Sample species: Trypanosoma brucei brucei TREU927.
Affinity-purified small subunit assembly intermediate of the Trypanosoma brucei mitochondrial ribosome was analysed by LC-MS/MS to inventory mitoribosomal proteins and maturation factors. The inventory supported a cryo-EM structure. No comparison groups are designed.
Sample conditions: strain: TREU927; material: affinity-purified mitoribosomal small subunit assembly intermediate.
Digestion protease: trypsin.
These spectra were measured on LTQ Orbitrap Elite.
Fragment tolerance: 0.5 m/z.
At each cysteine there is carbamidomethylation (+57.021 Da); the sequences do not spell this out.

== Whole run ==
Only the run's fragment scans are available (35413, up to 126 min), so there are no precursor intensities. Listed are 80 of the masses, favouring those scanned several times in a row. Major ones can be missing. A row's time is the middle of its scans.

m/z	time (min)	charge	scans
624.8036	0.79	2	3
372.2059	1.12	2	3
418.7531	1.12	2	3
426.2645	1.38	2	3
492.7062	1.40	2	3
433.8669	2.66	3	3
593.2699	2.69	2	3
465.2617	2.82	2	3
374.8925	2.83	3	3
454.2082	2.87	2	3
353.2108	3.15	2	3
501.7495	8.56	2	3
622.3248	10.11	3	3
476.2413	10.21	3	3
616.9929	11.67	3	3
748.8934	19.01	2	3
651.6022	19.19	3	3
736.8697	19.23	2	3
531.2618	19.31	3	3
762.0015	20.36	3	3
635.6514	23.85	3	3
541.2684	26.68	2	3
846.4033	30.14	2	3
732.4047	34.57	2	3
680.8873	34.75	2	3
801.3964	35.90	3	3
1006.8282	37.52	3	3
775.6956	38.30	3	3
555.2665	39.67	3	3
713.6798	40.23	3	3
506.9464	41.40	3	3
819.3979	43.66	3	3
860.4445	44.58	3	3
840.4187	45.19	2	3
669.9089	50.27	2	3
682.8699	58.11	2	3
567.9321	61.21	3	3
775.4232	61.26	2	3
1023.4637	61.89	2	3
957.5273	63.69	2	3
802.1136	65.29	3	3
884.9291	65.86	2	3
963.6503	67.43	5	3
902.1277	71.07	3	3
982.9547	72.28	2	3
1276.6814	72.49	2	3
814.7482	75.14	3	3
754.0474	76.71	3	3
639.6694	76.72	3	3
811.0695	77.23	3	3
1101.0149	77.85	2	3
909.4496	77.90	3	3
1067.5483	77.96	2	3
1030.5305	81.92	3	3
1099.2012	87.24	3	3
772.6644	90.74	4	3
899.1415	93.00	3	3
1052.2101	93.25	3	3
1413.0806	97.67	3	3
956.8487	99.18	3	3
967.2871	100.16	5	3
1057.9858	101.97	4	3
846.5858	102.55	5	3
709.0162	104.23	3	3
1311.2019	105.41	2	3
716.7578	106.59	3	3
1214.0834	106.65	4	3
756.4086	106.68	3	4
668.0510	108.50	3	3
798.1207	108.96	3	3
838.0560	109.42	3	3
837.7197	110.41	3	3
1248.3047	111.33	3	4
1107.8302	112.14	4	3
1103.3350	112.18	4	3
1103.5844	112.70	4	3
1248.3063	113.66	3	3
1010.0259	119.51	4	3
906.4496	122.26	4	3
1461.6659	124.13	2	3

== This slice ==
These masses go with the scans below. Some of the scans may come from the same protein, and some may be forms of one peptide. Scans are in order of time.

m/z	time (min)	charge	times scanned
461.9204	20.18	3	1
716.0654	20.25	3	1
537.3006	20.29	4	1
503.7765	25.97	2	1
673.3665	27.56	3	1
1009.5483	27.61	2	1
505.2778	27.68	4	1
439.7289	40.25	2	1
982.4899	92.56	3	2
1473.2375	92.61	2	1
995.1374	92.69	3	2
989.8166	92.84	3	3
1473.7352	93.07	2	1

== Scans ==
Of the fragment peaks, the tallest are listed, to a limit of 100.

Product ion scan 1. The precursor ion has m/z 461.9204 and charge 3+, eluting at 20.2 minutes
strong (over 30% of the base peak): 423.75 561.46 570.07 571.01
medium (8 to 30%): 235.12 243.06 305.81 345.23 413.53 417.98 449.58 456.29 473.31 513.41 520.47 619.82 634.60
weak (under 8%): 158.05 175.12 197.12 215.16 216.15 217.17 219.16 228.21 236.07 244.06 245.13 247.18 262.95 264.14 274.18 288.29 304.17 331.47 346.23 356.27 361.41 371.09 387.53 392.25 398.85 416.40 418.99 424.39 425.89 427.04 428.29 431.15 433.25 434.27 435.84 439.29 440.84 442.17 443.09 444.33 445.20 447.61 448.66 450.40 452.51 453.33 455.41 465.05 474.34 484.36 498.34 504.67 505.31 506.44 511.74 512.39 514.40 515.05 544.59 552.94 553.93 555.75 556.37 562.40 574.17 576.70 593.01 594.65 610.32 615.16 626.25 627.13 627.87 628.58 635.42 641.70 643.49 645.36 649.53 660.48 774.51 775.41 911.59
Assignment: DFLRIEHQAVR, probability 0.99
Protein: AMP-dependent synthetase/ligase domain-containing protein (Tb06.4M18.120, Q584V5)
Fragment matches:
mz,ion
175.12,y1
235.12,a2
305.81,y5^2
345.23,y3
423.75,y10^3
473.31,y4
474.34,y4+i
520.47,b8^2
561.46,y9^2
610.32,y5
774.51,b6
775.41,b6+i

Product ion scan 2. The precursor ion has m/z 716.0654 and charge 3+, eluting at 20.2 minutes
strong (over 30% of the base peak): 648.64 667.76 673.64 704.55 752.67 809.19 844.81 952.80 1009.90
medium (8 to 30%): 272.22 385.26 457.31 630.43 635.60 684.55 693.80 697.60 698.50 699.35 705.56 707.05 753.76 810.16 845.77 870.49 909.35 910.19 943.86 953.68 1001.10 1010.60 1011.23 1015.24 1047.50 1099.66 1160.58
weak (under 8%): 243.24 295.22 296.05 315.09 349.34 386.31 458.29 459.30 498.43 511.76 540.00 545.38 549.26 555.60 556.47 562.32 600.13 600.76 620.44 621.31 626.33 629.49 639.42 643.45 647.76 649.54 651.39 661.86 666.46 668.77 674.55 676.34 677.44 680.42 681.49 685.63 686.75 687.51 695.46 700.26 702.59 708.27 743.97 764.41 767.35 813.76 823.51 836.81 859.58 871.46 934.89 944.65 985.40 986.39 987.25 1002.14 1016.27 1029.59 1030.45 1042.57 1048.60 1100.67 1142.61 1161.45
Assignment: KNSEALAHGLLQTGLRPGQR, probability 0.95
Protein: AMP-dependent synthetase/ligase domain-containing protein (Tb06.4M18.120, Q584V5)
Fragment matches:
mz,ion
243.24,b2
457.31,y4
635.60,y18^3
643.45,b6
648.64,y12^2
673.64,y19^3 or b13-H2O^2
752.67,y14^2
809.19,y15^2
844.81,y16^2
909.35,y17^2
952.80,y18^2
1009.90,y19^2

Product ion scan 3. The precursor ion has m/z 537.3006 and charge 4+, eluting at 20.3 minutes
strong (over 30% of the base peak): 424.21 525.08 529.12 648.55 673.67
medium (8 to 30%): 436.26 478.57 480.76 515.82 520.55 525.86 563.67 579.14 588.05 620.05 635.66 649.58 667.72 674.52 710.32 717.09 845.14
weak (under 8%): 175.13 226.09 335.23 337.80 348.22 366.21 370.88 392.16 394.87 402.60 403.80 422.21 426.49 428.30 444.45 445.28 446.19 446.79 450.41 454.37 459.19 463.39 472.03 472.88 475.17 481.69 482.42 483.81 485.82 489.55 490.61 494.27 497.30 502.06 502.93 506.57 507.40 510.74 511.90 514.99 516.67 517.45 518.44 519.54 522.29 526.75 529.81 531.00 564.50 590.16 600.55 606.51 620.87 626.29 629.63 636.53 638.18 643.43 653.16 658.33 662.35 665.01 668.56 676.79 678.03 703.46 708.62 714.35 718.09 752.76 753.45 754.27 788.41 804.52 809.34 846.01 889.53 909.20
Same neutral mass as scan 2, in a different charge state and at about the same time. The peaks in common include scan 2's b6, y12^2 and y18^3.
Assignment: KNSEALAHGLLQTGLRPGQR, probability 0.95
Protein: AMP-dependent synthetase/ligase domain-containing protein (Tb06.4M18.120, Q584V5)
Fragment matches:
mz,ion
175.13,y1
459.19,b4
478.57,y13^3
563.67,y10^2 or y16^3
620.05,y11^2
635.66,y18^3
643.43,b6
648.55,y12^2
673.67,y19^3 or b13-H2O^2
714.35,b7
717.09,y13^2

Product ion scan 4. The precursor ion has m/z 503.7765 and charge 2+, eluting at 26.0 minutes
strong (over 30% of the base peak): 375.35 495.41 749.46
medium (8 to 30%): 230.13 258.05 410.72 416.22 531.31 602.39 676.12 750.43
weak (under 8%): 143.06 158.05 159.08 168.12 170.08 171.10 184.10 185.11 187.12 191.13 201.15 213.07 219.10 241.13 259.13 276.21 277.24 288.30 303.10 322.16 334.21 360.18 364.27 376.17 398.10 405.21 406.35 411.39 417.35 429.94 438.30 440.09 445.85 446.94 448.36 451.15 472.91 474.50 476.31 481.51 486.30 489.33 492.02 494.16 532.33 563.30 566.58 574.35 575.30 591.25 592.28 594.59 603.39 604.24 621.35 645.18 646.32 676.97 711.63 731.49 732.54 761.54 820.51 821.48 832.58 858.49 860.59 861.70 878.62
Assignment: WAFADIRK, probability 0.99
Protein: AMP-dependent synthetase/ligase domain-containing protein (Tb06.4M18.120, Q584V5)
Fragment matches:
mz,ion
230.13,a2
258.05,b2
303.10,y2
375.35,y6^2
405.21,b3
406.35,b3+i
410.72,y7^2
416.22,y3
417.35,y3+i
531.31,y4
532.33,y4+i
591.25,b5
592.28,b5+i
602.39,y5
603.39,y5+i
731.49,y6-H2O
732.54,y6-H2O+i
749.46,y6
750.43,y6+i
820.51,y7
821.48,y7+i
860.59,b7

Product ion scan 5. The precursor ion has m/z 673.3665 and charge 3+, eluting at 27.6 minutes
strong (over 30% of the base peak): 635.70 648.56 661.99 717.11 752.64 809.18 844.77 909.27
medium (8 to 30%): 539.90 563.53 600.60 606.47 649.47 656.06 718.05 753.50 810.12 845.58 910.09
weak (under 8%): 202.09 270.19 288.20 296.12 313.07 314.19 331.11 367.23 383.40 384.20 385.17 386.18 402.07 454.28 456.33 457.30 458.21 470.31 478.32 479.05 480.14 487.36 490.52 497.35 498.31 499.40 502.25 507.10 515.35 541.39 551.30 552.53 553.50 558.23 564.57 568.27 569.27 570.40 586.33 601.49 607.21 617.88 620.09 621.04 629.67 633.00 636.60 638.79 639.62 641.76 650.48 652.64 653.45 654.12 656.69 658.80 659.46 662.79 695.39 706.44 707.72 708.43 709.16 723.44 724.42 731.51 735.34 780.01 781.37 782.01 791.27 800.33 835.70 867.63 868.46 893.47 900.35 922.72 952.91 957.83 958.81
Compared with scan 3, this peptide measures about 128.10 Da lighter. Shared peaks include scan 3's y12^2, y13^2 and y18^3. Moved by the same mass: that scan's b4 to 331.11 (b3 here), b6 to 515.35 (b5 here).
Assignment: NSEALAHGLLQTGLRPGQR, probability 0.99
Protein: AMP-dependent synthetase/ligase domain-containing protein (Tb06.4M18.120, Q584V5)
Fragment matches:
mz,ion
202.09,b2
313.07,b3-H2O
331.11,b3
402.07,b4
457.30,y4
458.21,y4+i
515.35,b5
539.90,y15^3
563.53,y10^2 or y16^3
569.27,b6-NH3
570.40,b6-NH3+i
600.60,y17-H2O^3
606.47,y17^3
635.70,y18^3
648.56,y12^2
717.11,y13^2
723.44,b7
752.64,y14^2
809.18,y15^2
844.77,y16^2
893.47,b9
909.27,y17^2

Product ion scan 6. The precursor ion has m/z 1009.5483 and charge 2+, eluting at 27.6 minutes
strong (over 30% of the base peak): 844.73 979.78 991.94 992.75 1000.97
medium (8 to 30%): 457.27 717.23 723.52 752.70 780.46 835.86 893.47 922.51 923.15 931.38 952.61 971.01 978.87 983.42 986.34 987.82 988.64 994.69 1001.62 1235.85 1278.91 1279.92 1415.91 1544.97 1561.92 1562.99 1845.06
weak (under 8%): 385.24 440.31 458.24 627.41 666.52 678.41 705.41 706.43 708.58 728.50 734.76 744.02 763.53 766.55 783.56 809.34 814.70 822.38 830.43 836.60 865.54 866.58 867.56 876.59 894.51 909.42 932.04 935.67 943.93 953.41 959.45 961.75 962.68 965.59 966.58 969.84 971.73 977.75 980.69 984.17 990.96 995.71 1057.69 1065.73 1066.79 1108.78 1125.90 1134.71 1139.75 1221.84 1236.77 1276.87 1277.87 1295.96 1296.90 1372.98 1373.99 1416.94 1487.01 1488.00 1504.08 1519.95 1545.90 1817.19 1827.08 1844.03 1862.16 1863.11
Same neutral mass as scan 5, in a different charge state and at about the same time. The peaks in common include scan 5's b7, b9, y4, y13^2, y14^2 and y16^2.
Assignment: NSEALAHGLLQTGLRPGQR, probability 0.99
Protein: AMP-dependent synthetase/ligase domain-containing protein (Tb06.4M18.120, Q584V5)
Fragment matches:
mz,ion
385.24,b4-NH3
440.31,y4-NH3
457.27,y4
458.24,y4+i
705.41,b7-H2O
706.43,b7-NH3
717.23,y13^2
723.52,b7
752.70,y14^2
763.53,b8-NH3
766.55,y7-NH3
780.46,b8
783.56,y7
835.86,y16-H2O^2
844.73,y16^2
865.54,a9
866.58,y8-H2O
876.59,b9-NH3
893.47,b9
894.51,b9+i
922.51,b18^2
952.61,y18^2
994.69,y9-H2O
1000.97,prec-H2O^2
1108.78,y10-NH3
1125.90,y10
1134.71,b11
1221.84,y11-NH3
1235.85,b12
1236.77,b12+i
1278.91,y12-NH3
1279.92,y12-NH3+i
1295.96,y12
1296.90,y12+i
1415.91,y13-NH3
1416.94,y13-NH3+i
1487.01,y14-NH3
1488.00,y14-NH3+i
1504.08,y14
1544.97,b15-NH3
1545.90,b15-NH3+i
1561.92,b15
1562.99,b15+i
1817.19,y17
1827.08,b18-NH3
1844.03,b18

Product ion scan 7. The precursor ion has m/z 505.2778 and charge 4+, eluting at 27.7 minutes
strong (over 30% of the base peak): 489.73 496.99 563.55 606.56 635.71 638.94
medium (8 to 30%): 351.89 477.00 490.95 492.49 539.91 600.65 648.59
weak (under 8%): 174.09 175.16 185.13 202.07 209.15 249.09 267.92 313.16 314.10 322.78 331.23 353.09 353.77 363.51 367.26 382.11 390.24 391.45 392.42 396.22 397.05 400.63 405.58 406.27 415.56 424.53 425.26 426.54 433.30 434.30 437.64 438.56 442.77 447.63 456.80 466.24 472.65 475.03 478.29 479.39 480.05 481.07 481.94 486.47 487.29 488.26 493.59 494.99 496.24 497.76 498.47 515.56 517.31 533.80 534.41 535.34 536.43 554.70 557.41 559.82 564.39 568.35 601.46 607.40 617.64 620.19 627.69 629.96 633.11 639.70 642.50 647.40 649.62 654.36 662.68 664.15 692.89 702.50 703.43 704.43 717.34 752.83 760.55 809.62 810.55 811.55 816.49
Same neutral mass as scan 5, in a different charge state and at about the same time. Shared peaks include scan 5's b2, b3, y12^2, y15^3, y17^3 and y18^3.
Assignment: NSEALAHGLLQTGLRPGQR, probability 0.99
Protein: AMP-dependent synthetase/ligase domain-containing protein (Tb06.4M18.120, Q584V5)
Fragment matches:
mz,ion
174.09,a2
202.07,b2
331.23,b3
539.91,y15^3
563.55,y10^2 or y16^3
606.56,y17^3
635.71,y18^3
648.59,y12^2

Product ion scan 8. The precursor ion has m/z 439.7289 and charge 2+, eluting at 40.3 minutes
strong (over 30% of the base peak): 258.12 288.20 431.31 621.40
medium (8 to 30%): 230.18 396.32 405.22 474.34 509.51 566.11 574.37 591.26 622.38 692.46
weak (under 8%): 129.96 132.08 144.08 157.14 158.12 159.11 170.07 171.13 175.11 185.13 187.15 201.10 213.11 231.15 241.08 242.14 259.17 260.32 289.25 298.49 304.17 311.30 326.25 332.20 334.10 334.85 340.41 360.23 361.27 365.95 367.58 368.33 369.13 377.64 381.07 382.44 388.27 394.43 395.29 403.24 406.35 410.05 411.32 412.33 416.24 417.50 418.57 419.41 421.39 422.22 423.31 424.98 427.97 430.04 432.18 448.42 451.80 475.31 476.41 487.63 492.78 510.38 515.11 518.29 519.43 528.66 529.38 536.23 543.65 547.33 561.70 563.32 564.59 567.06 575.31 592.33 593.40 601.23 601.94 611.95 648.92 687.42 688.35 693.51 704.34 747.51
Against scan 4, the neutral mass is about 128.10 Da lighter. Shared peaks include that scan's b2, b3 and b5. Shifted by that mass: that scan's y2 to 175.11 (y1 here), y3 to 288.20 (y2 here), y4 to 403.24 (y3 here), y5 to 474.34 (y4 here), y6 to 621.40 (y5 here).
Assignment: WAFADIR, probability 0.99
Protein: AMP-dependent synthetase/ligase domain-containing protein (Tb06.4M18.120, Q584V5)
Fragment matches:
mz,ion
158.12,y1-NH3
175.11,y1
230.18,a2
258.12,b2
288.20,y2
403.24,y3
405.22,b3
406.35,b3+i
474.34,y4
475.31,y4+i
591.26,b5
592.33,b5+i
621.40,y5
622.38,y5+i
692.46,y6
693.51,y6+i
704.34,b6

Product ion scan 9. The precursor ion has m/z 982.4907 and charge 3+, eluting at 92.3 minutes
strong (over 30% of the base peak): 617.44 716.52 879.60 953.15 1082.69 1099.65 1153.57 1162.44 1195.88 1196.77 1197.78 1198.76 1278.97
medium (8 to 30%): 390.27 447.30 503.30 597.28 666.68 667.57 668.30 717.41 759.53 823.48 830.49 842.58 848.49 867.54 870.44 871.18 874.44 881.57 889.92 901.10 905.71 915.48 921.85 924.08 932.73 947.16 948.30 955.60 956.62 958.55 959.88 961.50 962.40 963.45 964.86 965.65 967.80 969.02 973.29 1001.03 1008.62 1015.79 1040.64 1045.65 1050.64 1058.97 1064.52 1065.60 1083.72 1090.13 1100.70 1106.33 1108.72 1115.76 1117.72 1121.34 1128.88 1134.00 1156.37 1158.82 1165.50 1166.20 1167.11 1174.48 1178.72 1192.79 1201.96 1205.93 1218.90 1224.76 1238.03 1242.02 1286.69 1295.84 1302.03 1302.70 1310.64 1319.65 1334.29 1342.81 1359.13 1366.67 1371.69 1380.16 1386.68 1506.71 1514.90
Assignment: DYSVASGSVDTPVLDQLVGYYVNIQSR, probability 0.99
Protein: AMP-dependent synthetase/ligase domain-containing protein (Tb06.4M18.120, Q584V5)
Fragment matches:
mz,ion
390.27,y3
447.30,b4-H2O
617.44,y5
716.52,y6
848.49,b9-H2O
874.44,b17^2
879.60,y7
932.73,y16^2
1040.64,y18^2
1064.52,b11-H2O
1065.60,b11-H2O+i
1082.69,b11
1083.72,b11+i
1090.13,y19^2
1099.65,y9
1100.70,y9+i
1115.76,b21^2
1162.44,y21^2
1196.77,y22-H2O^2
1198.76,y10
1205.93,y22^2
1278.97,b24^2
1342.81,b25^2

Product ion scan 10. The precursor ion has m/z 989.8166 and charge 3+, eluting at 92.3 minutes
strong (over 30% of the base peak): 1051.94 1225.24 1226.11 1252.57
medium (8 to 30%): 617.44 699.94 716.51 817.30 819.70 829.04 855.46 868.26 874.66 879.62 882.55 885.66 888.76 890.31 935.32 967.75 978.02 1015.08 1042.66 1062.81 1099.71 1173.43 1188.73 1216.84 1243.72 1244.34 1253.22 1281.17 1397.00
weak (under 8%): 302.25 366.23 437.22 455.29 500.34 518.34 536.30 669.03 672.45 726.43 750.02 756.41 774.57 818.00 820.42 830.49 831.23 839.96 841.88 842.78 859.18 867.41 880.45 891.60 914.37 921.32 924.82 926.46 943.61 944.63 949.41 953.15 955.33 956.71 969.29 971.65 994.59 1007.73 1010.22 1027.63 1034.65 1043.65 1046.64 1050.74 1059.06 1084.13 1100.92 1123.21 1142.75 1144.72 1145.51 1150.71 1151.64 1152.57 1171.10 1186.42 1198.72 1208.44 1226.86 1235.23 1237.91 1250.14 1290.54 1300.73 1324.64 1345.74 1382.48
Compared with scan 9, the neutral mass is about 21.98 Da heavier. Recurring here: scan 9's y5, y6, y7, y9 and y10. Moved by the same mass, divided by the ion's charge: scan 9's b17^2 to 885.66, y18^2 to 1051.94, y21^2 to 1173.43, y22^2 to 1216.84.
Assignment: DYSVASGSVDTPVLDQLVGYYVNIQSR, carrying a sodium ion in place of a proton (+21.982 Da) at an undetermined site, probability 0.90
Protein: AMP-dependent synthetase/ligase domain-containing protein (Tb06.4M18.120, Q584V5)
Fragment matches:
mz,ion
366.23,b3
518.34,b5-H2O
536.30,b5
617.44,y5
716.51,y6
829.04,b16^2
879.62,y7
880.45,y7+i
885.66,b17^2
935.32,b18^2
1042.66,y8
1043.65,y8+i
1051.94,y18^2
1099.71,y9
1144.72,y20^2
1173.43,y21^2
1198.72,y10
1216.84,y22^2
1252.57,y23^2
1300.73,b13

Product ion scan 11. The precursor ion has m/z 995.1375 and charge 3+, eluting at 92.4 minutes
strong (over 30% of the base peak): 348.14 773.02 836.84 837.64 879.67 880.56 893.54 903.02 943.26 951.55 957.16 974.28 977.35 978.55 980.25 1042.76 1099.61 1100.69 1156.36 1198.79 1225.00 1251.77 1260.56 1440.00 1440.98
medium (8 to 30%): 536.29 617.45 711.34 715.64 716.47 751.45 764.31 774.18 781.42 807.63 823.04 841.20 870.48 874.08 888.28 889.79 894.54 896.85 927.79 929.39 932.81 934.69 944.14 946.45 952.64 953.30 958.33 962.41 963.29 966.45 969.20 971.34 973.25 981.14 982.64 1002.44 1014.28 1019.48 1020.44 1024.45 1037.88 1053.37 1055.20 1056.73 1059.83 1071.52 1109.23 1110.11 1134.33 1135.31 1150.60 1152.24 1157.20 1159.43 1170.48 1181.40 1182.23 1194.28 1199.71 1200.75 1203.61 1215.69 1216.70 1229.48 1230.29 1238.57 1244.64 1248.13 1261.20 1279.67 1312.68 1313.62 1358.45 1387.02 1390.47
Relative to scan 9, this peptide measures about 37.94 Da heavier. Recurring here: scan 9's y5, y6, y7, y9, y10 and y16^2. Shifted by that mass, divided by the ion's charge: scan 9's b17^2 to 893.54, y18^2 to 1059.83, y19^2 to 1109.23, y21^2 to 1181.40, y22^2 to 1225.00.
Assignment: DYSVASGSVDTPVLDQLVGYYVNIQSR and a calcium ion in place of two protons (+37.947 Da), position not fixed by the fragments, probability 0.90
Protein: AMP-dependent synthetase/ligase domain-containing protein (Tb06.4M18.120, Q584V5)
Fragment matches:
mz,ion
536.29,b5
617.45,y5
715.64,b14^2
716.47,y6
773.02,b15^2
836.84,b16^2
879.67,y7
880.56,y7+i
893.54,b17^2
932.81,y16^2
943.26,b18^2
1019.48,b10
1042.76,y8
1053.37,b20^2
1059.83,y18^2
1099.61,y9
1100.69,y9+i
1109.23,y19^2
1181.40,y21^2
1198.79,y10
1199.71,y10+i
1225.00,y22^2
1260.56,y23^2
1440.00,y12
1440.98,y12+i

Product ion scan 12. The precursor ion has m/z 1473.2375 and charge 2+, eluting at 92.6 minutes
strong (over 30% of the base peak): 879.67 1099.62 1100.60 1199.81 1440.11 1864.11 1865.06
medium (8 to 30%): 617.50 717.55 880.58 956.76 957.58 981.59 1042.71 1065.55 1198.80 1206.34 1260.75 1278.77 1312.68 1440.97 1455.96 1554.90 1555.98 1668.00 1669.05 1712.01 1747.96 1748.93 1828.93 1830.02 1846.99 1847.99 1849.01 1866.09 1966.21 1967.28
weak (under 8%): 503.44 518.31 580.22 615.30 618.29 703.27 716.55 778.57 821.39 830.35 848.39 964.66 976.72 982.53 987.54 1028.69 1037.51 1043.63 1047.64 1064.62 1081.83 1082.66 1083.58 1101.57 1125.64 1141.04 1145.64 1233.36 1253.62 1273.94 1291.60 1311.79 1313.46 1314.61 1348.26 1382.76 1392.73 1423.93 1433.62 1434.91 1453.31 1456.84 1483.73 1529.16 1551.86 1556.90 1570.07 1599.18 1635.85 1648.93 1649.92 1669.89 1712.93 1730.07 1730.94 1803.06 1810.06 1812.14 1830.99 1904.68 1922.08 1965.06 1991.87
The same neutral mass as scan 9, at another charge and at about the same time. Recurring here: scan 9's y5, y6, y7, y9 and y10.
Assignment: DYSVASGSVDTPVLDQLVGYYVNIQSR, probability 0.90
Protein: AMP-dependent synthetase/ligase domain-containing protein (Tb06.4M18.120, Q584V5)
Fragment matches:
mz,ion
503.44,y4
518.31,b5-H2O
617.50,y5
716.55,y6
879.67,y7
880.58,y7+i
981.59,b10
982.53,b10+i
1042.71,y8
1043.63,y8+i
1064.62,b11-H2O
1065.55,b11-NH3
1099.62,y9
1100.60,y9+i
1198.80,y10
1260.75,b13-H2O
1278.77,b13
1311.79,y11
1440.11,y12
1440.97,y12+i
1554.90,y13
1555.98,y13+i
1668.00,y14
1730.07,b17-H2O
1730.94,b17-NH3
1747.96,b17
1748.93,b17+i
1828.93,b18-H2O
1830.02,b18-NH3
1830.99,b18-NH3+i
1846.99,b18
1864.11,y16

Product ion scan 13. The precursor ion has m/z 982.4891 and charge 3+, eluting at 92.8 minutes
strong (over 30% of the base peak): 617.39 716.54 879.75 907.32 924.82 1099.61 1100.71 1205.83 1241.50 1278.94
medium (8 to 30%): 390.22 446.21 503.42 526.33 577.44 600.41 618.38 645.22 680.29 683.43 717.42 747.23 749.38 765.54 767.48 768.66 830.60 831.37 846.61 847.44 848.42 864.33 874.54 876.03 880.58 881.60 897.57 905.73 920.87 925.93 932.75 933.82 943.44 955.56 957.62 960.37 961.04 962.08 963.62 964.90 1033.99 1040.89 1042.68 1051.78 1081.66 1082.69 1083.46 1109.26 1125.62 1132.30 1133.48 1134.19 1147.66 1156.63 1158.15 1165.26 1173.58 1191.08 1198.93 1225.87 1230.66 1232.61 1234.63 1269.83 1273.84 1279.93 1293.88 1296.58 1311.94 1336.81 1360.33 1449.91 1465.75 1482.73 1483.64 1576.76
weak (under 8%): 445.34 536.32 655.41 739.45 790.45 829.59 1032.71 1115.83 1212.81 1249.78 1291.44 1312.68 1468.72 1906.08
Same precursor as scan 9. Shared peaks include scan 9's y5, y6, y7, y9, y10, y16^2, y18^2 and y22^2.
Assignment: DYSVASGSVDTPVLDQLVGYYVNIQSR, probability 0.99
Protein: AMP-dependent synthetase/ligase domain-containing protein (Tb06.4M18.120, Q584V5)
Fragment matches:
mz,ion
390.22,y3
503.42,y4
536.32,b5
617.39,y5
618.38,y5+i
680.29,b7
716.54,y6
717.42,y6+i
739.45,a8
749.38,b8-H2O
767.48,b8
874.54,b17^2
879.75,y7
880.58,y7+i
932.75,y16^2
963.62,b10-H2O
1040.89,y18^2
1042.68,y8
1082.69,b11 or y9-NH3
1099.61,y9
1100.71,y9+i
1115.83,b21^2
1165.26,b22^2
1198.93,y10
1205.83,y22^2
1241.50,y23^2
1269.83,b24-H2O^2
1278.94,b24^2
1293.88,y11-H2O
1311.94,y11

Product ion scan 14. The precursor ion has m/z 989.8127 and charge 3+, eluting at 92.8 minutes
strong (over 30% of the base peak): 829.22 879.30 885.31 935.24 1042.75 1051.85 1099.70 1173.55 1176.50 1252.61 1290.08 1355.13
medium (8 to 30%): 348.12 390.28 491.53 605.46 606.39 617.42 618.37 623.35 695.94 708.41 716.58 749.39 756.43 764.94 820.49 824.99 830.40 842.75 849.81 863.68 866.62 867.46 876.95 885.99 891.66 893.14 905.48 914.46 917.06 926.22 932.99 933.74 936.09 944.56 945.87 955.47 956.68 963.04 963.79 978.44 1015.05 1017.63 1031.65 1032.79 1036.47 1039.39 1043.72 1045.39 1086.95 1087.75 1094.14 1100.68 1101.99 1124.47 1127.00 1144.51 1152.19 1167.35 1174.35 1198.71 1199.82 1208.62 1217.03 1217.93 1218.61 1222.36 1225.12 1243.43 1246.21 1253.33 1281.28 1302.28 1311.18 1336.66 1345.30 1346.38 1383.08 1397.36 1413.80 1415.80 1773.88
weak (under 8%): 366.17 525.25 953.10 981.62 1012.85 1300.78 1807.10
Same precursor as scan 10. The peaks in common include scan 10's y6, y8, y9, y10, y18^2, y21^2, y22^2 and y23^2.
Assignment: DYSVASGSVDTPVLDQLVGYYVNIQSR plus a sodium ion in place of a proton (+21.982 Da), site not determined, probability 0.90
Protein: AMP-dependent synthetase/ligase domain-containing protein (Tb06.4M18.120, Q584V5)
Fragment matches:
mz,ion
366.17,b3
390.28,y3
617.42,y5
623.35,b6
716.58,y6
749.39,b8-H2O
764.94,b15^2
829.22,b16^2
866.62,b9
885.31,b17^2
926.22,b18-H2O^2
935.24,b18^2
963.79,b19^2
1042.75,y8
1043.72,y8+i
1045.39,b20^2
1051.85,y18^2
1099.70,y9
1100.68,y9+i
1167.35,b22-H2O^2
1173.55,y21^2
1176.50,b22^2
1198.71,y10
1199.82,y10+i
1217.03,y22^2
1252.61,y23^2
1290.08,b24^2
1300.78,b13
1397.36,b26^2
1413.80,b14

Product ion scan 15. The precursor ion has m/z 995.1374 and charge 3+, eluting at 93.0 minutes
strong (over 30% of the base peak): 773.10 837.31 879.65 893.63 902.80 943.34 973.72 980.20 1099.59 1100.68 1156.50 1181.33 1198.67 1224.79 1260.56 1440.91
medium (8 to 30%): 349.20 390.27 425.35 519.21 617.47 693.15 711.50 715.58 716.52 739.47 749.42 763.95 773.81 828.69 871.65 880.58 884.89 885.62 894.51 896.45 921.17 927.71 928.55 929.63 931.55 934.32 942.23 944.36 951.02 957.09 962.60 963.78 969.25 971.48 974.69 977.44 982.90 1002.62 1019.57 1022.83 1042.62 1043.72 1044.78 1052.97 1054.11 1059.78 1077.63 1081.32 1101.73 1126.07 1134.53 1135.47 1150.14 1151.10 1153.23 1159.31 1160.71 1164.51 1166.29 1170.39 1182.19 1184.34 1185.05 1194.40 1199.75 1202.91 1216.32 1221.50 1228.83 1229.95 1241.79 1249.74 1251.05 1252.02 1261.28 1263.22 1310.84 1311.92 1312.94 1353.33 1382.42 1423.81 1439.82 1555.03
Same precursor as scan 11. The peaks in common include that scan's y8, y9, y10, y12, y18^2, y21^2, y22^2 and y23^2.
Assignment: DYSVASGSVDTPVLDQLVGYYVNIQSR and a calcium ion in place of two protons (+37.947 Da), position not fixed by the fragments, probability 0.90
Protein: AMP-dependent synthetase/ligase domain-containing protein (Tb06.4M18.120, Q584V5)
Fragment matches:
mz,ion
390.27,y3
617.47,y5
715.58,b14^2
716.52,y6
749.42,b8-H2O
773.10,b15^2
837.31,b16^2
879.65,y7
880.58,y7+i
893.63,b17^2
943.34,b18^2
971.48,b19^2
1019.57,b10
1042.62,y8
1043.72,y8+i
1052.97,b20^2
1059.78,y18^2
1099.59,y9
1100.68,y9+i
1134.53,b21^2
1181.33,y21^2
1184.34,b22^2
1198.67,y10
1199.75,y10+i
1224.79,y22^2
1260.56,y23^2
1311.92,y11
1312.94,y11+i
1353.33,y25^2
1439.82,y12
1555.03,y13

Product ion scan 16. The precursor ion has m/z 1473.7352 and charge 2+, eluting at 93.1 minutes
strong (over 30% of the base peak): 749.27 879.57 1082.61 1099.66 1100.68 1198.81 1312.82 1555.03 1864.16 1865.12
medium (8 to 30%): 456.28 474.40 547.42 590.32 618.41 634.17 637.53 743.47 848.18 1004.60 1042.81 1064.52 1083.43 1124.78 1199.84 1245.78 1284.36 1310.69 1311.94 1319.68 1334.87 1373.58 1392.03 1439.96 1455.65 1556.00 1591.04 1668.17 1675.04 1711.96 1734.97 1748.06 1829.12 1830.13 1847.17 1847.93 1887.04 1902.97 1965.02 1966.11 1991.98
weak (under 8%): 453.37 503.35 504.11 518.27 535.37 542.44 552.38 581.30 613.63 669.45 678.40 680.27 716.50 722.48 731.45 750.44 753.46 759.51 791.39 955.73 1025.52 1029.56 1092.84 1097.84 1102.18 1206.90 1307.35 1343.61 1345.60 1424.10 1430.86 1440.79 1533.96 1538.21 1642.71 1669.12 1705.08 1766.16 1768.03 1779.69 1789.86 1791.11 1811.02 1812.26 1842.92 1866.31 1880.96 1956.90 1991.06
Assignment: DYSVASGSVDTPVLDQLVGYYVNIQSR selected as M+1, probability 0.98
Protein: AMP-dependent synthetase/ligase domain-containing protein (Tb06.4M18.120, Q584V5)
Fragment matches:
mz,ion
503.35,y4
716.50,y6
879.57,y7
1042.81,y8
1064.52,b11-H2O
1082.61,b11
1083.43,b11+i
1099.66,y9
1100.68,y9+i
1124.78,y20-H2O^2
1198.81,y10
1199.84,y10+i
1311.94,y11
1439.96,y12
1440.79,y12+i
1555.03,y13
1556.00,y13+i
1668.17,y14
1669.12,y14+i
1748.06,b17
1829.12,b18-H2O
1830.13,b18-NH3
1847.17,b18 or y16-NH3
1864.16,y16
1865.12,y16+i
1887.04,b19-NH3

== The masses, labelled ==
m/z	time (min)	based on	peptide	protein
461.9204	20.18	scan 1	DFLRIEHQAVR	Tb06.4M18.120
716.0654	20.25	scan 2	KNSEALAHGLLQTGLRPGQR	Tb06.4M18.120
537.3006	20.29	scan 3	KNSEALAHGLLQTGLRPGQR	Tb06.4M18.120
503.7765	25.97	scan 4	WAFADIRK	Tb06.4M18.120
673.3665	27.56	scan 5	NSEALAHGLLQTGLRPGQR	Tb06.4M18.120
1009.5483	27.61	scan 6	NSEALAHGLLQTGLRPGQR	Tb06.4M18.120
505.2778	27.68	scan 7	NSEALAHGLLQTGLRPGQR	Tb06.4M18.120
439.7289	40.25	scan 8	WAFADIR	Tb06.4M18.120
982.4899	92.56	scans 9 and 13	DYSVASGSVDTPVLDQLVGYYVNIQSR	Tb06.4M18.120
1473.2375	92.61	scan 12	DYSVASGSVDTPVLDQLVGYYVNIQSR	Tb06.4M18.120
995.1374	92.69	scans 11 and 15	DYSVASGSVDTPVLDQLVGYYVNIQSR + a calcium ion in place of two protons (+37.947 Da) (site open)	Tb06.4M18.120
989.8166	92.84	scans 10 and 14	DYSVASGSVDTPVLDQLVGYYVNIQSR + a sodium ion in place of a proton (+21.982 Da) (site open)	Tb06.4M18.120
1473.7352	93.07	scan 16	DYSVASGSVDTPVLDQLVGYYVNIQSR selected as M+1	Tb06.4M18.120

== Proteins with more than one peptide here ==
- Scans 1, 2, 3, 4, 5, 6, 7, 8, 9, 10, 11, 12, 13, 14, 15 and 16: 6 peptides of AMP-dependent synthetase/ligase domain-containing protein (Tb06.4M18.120, Q584V5). These scans cover residues 47-73 and 79-116 of its 523 residues.